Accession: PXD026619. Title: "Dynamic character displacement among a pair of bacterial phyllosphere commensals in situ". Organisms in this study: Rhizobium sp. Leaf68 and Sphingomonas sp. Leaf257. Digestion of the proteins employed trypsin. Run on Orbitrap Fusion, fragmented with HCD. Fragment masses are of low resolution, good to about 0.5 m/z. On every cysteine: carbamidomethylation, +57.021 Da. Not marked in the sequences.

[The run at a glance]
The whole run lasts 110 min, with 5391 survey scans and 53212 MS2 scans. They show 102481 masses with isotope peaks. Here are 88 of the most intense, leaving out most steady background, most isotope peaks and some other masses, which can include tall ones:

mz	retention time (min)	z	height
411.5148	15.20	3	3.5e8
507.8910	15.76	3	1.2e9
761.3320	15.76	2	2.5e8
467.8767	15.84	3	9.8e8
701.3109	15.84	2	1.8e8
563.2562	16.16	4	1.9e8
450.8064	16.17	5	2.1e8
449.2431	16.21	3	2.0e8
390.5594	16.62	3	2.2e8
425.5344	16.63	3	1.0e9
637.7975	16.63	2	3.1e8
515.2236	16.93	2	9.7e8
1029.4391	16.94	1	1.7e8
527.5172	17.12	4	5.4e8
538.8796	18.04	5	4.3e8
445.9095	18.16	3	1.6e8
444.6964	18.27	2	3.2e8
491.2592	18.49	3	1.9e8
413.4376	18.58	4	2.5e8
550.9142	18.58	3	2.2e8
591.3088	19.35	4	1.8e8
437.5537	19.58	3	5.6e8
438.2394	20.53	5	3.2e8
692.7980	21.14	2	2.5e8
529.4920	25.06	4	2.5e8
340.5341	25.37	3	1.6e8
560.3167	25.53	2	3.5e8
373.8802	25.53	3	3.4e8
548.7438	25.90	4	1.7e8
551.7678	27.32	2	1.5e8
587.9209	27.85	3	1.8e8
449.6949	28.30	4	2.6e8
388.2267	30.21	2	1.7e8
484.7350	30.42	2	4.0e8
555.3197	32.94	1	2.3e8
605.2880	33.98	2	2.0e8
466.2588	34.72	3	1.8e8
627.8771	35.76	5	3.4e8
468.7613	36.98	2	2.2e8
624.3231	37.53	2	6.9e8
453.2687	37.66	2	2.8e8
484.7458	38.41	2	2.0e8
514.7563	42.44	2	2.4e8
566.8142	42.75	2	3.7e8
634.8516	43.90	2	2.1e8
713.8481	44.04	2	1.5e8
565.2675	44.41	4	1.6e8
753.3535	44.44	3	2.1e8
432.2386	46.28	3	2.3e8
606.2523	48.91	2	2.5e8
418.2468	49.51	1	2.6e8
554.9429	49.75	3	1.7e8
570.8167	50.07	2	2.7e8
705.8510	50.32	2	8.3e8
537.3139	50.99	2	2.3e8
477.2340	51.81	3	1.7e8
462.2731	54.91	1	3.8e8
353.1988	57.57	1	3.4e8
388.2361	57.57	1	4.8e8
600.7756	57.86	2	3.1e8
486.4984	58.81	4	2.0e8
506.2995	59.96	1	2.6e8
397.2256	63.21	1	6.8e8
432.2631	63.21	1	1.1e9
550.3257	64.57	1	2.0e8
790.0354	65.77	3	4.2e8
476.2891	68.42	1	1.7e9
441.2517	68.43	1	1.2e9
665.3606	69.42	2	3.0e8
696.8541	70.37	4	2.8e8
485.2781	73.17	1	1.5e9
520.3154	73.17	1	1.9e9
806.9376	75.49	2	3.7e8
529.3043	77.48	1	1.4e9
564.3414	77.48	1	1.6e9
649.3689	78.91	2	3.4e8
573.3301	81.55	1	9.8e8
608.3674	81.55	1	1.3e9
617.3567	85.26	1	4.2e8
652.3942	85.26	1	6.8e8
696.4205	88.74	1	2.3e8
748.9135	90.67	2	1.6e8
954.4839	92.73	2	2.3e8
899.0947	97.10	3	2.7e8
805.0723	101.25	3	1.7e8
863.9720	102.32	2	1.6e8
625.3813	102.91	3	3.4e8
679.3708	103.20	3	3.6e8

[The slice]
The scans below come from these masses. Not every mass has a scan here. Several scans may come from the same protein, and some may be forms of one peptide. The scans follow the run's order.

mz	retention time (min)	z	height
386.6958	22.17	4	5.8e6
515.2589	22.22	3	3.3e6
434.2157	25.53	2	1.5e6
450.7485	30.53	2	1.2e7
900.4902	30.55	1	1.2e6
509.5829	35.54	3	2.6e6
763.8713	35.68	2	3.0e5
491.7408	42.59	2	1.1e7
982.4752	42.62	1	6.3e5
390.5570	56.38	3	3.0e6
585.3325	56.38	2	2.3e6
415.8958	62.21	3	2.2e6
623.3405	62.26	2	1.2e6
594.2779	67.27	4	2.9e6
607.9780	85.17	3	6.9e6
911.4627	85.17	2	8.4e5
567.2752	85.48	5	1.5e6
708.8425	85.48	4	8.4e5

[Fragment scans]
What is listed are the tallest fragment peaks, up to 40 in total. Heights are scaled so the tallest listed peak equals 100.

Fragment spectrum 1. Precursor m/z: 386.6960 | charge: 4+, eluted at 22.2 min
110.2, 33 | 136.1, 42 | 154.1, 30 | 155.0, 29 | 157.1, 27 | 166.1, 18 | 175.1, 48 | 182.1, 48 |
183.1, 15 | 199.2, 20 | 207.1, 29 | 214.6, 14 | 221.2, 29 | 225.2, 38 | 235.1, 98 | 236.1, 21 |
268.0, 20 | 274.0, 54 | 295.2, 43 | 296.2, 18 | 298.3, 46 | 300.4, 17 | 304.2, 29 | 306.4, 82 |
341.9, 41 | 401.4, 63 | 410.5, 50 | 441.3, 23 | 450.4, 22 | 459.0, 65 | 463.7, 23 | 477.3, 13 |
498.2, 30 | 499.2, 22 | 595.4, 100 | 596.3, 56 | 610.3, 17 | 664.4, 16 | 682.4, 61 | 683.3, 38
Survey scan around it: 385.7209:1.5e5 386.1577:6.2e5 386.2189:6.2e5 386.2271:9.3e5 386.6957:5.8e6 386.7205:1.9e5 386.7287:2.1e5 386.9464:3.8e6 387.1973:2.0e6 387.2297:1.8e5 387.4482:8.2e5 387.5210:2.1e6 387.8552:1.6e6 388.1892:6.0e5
Call: QALLSDPHSPGHER
How sure: high, 99%
Peak annotations:
imm(H)	110.2
y1-H2O or b3++	157.1
y1	175.1
b2-H2O	182.1
y3++	221.2
y7+++	274.0
b3-H2O	295.2
y5++	298.3
y2	304.2
y8+++	306.4
y6++	341.9
y7++	410.5
y3	441.3
y8++	459.0
y4	498.2
y5	595.4
b6-H2O	610.3
y6	682.4

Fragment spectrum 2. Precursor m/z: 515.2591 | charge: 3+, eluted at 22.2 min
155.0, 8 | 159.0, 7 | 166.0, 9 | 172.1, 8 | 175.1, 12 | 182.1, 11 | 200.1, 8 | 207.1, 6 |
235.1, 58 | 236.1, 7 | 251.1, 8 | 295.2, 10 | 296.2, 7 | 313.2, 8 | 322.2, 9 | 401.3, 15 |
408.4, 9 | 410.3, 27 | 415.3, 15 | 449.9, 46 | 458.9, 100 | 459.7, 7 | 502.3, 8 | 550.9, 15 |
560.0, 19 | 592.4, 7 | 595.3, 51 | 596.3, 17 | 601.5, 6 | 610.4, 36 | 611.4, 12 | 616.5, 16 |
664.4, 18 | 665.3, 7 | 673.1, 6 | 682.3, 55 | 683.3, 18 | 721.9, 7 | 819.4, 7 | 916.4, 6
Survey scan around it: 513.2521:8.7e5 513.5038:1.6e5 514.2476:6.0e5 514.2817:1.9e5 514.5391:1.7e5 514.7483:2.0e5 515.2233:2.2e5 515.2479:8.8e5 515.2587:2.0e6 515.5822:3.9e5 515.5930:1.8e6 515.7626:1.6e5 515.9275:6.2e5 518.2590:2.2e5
The same neutral mass as scan 1, in a different charge state and at about the same time. Recurring here: scan 1's y1, y5, y6, y7++ and y8++.
Call: QALLSDPHSPGHER
How sure: high, 99%
Peak annotations:
a2	172.1
y1	175.1
b2-H2O	182.1
b2	200.1
b3-H2O	295.2
b3	313.2
y7-H2O++	401.3
b4-H2O or b12-H2O+++	408.4
y7++	410.3
y8-H2O++	449.9
y8++	458.9
y10-H2O++	550.9
y10++	560.0
y5	595.3
y5 iso1	596.3
b6-H2O	610.4
y11++	616.5
y12++	673.1
y6	682.3
y6 iso1	683.3
y7	819.4
y8	916.4

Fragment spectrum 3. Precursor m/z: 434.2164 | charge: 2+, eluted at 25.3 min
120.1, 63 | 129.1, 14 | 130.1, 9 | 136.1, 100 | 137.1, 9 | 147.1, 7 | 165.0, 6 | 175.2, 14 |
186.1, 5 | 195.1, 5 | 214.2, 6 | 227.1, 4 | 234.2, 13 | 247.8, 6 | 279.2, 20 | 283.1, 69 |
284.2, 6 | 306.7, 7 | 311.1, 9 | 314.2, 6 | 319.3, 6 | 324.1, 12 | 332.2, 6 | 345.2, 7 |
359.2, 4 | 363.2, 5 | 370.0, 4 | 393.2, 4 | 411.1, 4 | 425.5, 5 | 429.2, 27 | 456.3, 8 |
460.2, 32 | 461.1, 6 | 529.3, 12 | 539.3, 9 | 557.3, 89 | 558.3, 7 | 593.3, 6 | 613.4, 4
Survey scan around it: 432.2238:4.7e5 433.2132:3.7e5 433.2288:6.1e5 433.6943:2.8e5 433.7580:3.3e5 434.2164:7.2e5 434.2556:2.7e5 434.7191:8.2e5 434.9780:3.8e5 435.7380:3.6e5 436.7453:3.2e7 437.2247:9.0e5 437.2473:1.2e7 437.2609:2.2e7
Call: YFPPESK
How sure: high, 99%
Peak annotations:
imm(F)	120.1
y1-H2O	129.1
y1	147.1
y2	234.2
y5++	279.2
a2	283.1
b2	311.1
y3-H2O	345.2
y3	363.2
y4	460.2
y4 iso1	461.1
y5-H2O	539.3
y5	557.3
y5 iso1	558.3

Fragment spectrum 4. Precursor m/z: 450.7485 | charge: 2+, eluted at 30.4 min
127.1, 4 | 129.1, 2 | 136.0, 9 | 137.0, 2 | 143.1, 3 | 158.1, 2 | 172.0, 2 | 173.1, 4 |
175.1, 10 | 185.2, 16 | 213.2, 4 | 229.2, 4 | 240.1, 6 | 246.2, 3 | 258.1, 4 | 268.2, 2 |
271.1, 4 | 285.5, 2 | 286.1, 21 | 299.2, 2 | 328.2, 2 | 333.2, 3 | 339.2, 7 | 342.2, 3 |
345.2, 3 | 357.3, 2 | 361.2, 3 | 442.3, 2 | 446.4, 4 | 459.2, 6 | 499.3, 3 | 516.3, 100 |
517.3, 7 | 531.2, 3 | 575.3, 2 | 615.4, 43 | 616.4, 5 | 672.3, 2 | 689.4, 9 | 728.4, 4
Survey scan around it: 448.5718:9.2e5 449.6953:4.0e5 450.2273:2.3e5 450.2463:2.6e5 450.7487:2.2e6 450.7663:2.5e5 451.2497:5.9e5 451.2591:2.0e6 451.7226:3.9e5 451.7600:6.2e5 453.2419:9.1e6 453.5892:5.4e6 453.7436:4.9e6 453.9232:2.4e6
Call: GDLVGNVAR
How sure: high, 99%
Peak annotations:
y1-NH3	158.1
b2	173.1
y1	175.1
y2-NH3	229.2
y2	246.2
a3	258.1
b3-H2O	268.2
b3	286.1
y3-NH3	328.2
y3	345.2
y4	459.2
y5-NH3	499.3
y5	516.3
y5 iso1	517.3
y6	615.4
y6 iso1	616.4
y7	728.4

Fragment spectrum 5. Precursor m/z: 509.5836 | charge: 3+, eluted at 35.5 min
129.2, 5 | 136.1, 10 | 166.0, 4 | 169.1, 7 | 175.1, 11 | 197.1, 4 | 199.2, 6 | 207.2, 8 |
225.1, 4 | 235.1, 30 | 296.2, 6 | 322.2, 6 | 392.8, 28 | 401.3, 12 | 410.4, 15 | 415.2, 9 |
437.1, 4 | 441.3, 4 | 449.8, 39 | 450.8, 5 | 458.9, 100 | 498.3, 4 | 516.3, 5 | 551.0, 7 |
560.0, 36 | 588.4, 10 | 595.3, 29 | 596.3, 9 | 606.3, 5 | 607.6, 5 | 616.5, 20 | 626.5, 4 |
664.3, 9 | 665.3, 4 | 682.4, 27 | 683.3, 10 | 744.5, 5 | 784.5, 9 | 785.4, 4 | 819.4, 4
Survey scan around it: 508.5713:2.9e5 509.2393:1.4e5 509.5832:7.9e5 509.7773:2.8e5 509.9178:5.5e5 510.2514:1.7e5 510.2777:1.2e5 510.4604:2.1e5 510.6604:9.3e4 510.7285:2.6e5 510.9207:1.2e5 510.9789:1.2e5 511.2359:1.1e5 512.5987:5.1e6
Compared with scan 1, this peptide measures about 17.03 Da lighter. The peaks in common include scan 1's y1, y3, y4, y5, y6, y7++ and y8++.
Call: (-17.03)-QALLSDPHSPGHER
How sure: high, 99%
Peak annotations:
b2-NH3	166.0
y1	175.1
b3	296.2
y7-H2O++	401.3
y7++	410.4
y3	441.3
y8-H2O++	449.8
y8++	458.9
y4	498.3
y9++	516.3
y10++	560.0
y5	595.3
y5 iso1	596.3
y11++	616.5
y6	682.4
y6 iso1	683.3
y7	819.4

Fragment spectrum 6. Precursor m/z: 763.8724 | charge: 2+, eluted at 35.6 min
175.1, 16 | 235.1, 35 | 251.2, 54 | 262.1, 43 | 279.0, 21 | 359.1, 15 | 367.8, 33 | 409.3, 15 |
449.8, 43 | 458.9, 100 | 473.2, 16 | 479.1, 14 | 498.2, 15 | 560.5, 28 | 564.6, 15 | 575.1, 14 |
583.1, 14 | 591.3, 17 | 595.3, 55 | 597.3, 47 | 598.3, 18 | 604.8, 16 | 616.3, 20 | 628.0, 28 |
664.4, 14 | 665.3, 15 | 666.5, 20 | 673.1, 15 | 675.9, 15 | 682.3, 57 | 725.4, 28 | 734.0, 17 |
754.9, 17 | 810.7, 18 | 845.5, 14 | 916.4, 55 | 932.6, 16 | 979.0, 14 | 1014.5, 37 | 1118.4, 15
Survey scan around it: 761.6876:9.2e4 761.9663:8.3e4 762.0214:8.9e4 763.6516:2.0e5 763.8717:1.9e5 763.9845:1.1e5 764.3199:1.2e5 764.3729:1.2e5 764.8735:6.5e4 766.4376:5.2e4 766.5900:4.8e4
Same neutral mass as scan 5, at another charge and at about the same time. Recurring here: scan 5's y1, y4, y5, y6, y8++ and y11++.
Call: (-17.03)-QALLSDPHSPGHER
How sure: high, 99%
Peak annotations:
y1	175.1
b3-NH3	279.0
b4	409.3
y8++	458.9
y4	498.2
y5	595.3
y11++	616.3
y6-NH3	665.3
y12++	673.1
y6	682.3
precursor-H2O++	754.9
b8	845.5
y8	916.4
b9	932.6
y10	1118.4

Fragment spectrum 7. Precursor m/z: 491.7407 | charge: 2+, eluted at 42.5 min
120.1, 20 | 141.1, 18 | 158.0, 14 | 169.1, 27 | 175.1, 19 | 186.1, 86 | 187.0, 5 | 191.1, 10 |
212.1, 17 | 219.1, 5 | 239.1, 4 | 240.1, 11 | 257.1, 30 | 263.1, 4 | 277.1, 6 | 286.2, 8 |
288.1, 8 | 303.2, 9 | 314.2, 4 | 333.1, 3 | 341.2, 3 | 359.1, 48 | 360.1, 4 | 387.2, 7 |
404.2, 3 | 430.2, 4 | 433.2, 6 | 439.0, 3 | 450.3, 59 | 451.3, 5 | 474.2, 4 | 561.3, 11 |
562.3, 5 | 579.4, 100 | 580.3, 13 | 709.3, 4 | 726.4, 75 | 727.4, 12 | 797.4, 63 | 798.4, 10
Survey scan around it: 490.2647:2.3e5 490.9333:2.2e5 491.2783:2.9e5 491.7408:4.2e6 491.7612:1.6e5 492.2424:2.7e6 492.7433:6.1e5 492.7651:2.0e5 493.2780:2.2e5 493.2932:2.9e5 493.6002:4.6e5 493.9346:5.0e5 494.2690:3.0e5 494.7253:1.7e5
Call: ANAFEFQR
How sure: high, 99%
Peak annotations:
imm(F)	120.1
a2 or y1-NH3	158.0
b2-NH3	169.1
y1	175.1
b2	186.1
b3-H2O	239.1
b3-NH3	240.1
b3	257.1
y2-NH3	286.2
y2	303.2
b4-NH3	387.2
b4	404.2
y3-NH3	433.2
y3	450.3
y3 iso1	451.3
y4-H2O	561.3
y4	579.4
y4 iso1	580.3
y5-NH3	709.3
y5	726.4
y5 iso1	727.4
y6	797.4
y6 iso1	798.4

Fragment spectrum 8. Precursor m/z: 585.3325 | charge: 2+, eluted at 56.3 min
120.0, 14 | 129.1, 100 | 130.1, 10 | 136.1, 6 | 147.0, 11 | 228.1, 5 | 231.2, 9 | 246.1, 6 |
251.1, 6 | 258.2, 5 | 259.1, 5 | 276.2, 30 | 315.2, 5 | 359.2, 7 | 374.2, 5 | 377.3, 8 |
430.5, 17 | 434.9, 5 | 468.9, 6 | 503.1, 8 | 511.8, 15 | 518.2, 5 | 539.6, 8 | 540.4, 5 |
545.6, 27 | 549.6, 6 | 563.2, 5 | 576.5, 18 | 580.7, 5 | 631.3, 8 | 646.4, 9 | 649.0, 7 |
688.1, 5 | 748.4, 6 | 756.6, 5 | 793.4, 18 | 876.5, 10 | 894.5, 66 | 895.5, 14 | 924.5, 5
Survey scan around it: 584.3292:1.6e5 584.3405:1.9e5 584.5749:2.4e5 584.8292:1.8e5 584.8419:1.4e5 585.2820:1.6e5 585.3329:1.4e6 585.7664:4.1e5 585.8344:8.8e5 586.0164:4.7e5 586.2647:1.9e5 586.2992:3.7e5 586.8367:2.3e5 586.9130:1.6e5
Call: FKTFTDALVK
How sure: high, 99%
Peak annotations:
y1-H2O	129.1
y1	147.0
y2-H2O	228.1
y2	246.1
b2-H2O	258.2
b2-NH3	259.1
b2	276.2
b3	377.3
y4	430.5
y9++	511.8
precursor-H2O++	576.5
y6	646.4
y7	793.4
y8-H2O	876.5
y8	894.5
y8 iso1	895.5
b8	924.5

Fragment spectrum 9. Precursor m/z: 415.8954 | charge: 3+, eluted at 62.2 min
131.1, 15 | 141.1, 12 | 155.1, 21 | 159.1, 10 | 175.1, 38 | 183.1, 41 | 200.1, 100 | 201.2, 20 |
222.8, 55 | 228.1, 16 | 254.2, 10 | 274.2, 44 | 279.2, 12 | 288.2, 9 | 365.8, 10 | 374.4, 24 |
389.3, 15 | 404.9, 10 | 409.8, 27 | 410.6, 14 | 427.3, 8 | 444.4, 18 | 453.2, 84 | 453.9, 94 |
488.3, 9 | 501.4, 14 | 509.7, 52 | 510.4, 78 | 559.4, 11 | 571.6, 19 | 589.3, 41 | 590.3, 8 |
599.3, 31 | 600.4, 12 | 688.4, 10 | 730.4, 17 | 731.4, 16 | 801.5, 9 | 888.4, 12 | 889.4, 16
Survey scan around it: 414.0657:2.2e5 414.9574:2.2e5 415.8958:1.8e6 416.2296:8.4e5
Call: NLISAMGDRLR
How sure: high, 99%
Peak annotations:
y1	175.1
a2	200.1
y3++	222.8
b2	228.1
y2	288.2
y6++	374.4
y7++	409.8
y3-NH3	427.3
y3	444.4
y8++	453.2
y9++	509.7
y4	559.4
y6-NH3	730.4
y8-NH3	888.4

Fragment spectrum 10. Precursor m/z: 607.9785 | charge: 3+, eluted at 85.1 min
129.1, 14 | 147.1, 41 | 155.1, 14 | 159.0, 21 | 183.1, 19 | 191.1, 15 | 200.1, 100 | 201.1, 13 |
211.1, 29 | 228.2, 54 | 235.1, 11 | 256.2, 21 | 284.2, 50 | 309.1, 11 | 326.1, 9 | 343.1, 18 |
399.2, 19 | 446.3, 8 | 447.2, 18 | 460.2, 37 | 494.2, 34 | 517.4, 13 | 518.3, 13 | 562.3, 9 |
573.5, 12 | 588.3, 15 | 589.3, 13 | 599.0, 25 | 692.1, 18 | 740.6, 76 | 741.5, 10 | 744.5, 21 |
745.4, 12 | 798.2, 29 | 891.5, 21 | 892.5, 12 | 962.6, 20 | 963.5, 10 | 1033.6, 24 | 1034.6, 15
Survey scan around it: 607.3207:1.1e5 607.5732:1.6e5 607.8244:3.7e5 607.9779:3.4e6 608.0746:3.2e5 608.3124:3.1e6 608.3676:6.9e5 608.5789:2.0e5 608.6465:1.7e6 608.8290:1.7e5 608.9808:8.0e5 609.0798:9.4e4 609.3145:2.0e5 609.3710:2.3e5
Call: NLDPWYAAFGVKPTDK
How sure: high, 99%
Peak annotations:
y1-H2O	129.1
y1	147.1
imm(W)	159.0
a2	200.1
b2-NH3	211.1
b2	228.2
b3-NH3	326.1
b3	343.1
y8++	446.3
y4	460.2
y13+++	494.2
y10++	517.4
y5	588.3
y11++	599.0
y12++	692.1
y13++	740.6
y7	744.5
y7 iso1	745.4
y14++	798.2
y8	891.5
y8 iso1	892.5
y9	962.6
y9 iso1	963.5
y10	1033.6
y10 iso1	1034.6

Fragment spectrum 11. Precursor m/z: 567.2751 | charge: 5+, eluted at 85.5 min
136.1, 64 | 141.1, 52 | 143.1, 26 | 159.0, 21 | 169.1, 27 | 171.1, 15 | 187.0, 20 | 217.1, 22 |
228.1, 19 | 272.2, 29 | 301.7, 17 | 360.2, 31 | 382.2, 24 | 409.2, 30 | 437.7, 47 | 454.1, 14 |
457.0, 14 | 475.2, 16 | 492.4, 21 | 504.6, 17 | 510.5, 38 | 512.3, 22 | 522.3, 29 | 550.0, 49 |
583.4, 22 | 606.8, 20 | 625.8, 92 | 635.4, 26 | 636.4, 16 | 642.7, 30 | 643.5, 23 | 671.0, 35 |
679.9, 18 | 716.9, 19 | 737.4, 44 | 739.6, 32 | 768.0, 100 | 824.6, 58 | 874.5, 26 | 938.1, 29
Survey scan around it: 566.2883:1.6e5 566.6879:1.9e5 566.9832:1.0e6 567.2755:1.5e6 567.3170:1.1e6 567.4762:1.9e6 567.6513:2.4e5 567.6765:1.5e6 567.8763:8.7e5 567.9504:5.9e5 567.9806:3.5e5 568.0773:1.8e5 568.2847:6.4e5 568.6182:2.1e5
Call: ADPAVNYGGIGAVIGHEISHHFDDQGR
How sure: high, 99%
Peak annotations:
imm(Y)	136.1
a2	159.0
b2-H2O	169.1
b2	187.0
y3	360.2
y7++	437.7
b5	454.1
y4	475.2
y13+++	512.3
y9++ or y14+++	550.0
y15+++	583.4
y16+++ or y10++	606.8
y17+++	625.8
y11++	671.0
y6	737.4
y12++	739.6
y13++	768.0
y14++	824.6
y7	874.5
y17++	938.1

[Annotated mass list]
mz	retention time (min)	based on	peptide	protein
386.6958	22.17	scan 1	QALLSDPHSPGHER	M13 family metallopeptidase (A0ABU5LL62)
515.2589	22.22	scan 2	QALLSDPHSPGHER	M13 family metallopeptidase (A0ABU5LL62)
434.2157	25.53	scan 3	YFPPESK	M13 family metallopeptidase (A0ABU5LL62)
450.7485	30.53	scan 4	GDLVGNVAR	M13 family metallopeptidase (A0ABU5LL62)
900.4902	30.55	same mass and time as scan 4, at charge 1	GDLVGNVAR	M13 family metallopeptidase (A0ABU5LL62)
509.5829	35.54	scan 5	(-17.03)-QALLSDPHSPGHER	M13 family metallopeptidase (A0ABU5LL62)
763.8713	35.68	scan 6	(-17.03)-QALLSDPHSPGHER	M13 family metallopeptidase (A0ABU5LL62)
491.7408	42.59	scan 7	ANAFEFQR	M13 family metallopeptidase (A0ABU5LL62)
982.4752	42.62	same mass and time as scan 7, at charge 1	ANAFEFQR	M13 family metallopeptidase (A0ABU5LL62)
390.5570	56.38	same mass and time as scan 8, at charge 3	FKTFTDALVK	M13 family metallopeptidase (A0ABU5LL62)
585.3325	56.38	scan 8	FKTFTDALVK	M13 family metallopeptidase (A0ABU5LL62)
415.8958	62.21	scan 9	NLISAMGDRLR	M13 family metallopeptidase (A0ABU5LL62)
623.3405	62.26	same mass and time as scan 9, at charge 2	NLISAMGDRLR	M13 family metallopeptidase (A0ABU5LL62)
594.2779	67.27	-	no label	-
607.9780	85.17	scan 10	NLDPWYAAFGVKPTDK	M13 family metallopeptidase (A0ABU5LL62)
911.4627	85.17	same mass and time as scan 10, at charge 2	NLDPWYAAFGVKPTDK	M13 family metallopeptidase (A0ABU5LL62)
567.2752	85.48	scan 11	ADPAVNYGGIGAVIGHEISHHFDDQGR	M13 family metallopeptidase (A0ABU5LL62)
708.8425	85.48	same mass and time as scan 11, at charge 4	ADPAVNYGGIGAVIGHEISHHFDDQGR	M13 family metallopeptidase (A0ABU5LL62)

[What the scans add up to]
- Scans 1, 2, 3, 4, 5, 6, 7, 8, 9, 10 and 11: 8 peptides of M13 family metallopeptidase (N4G62_01315, A0ABU5LL62, Sphingomonas sanguinis). These scans cover residues 378-384, 393-403, 444-460, 508-534, 554-563, 639-652 and 658-673 of its 685 residues.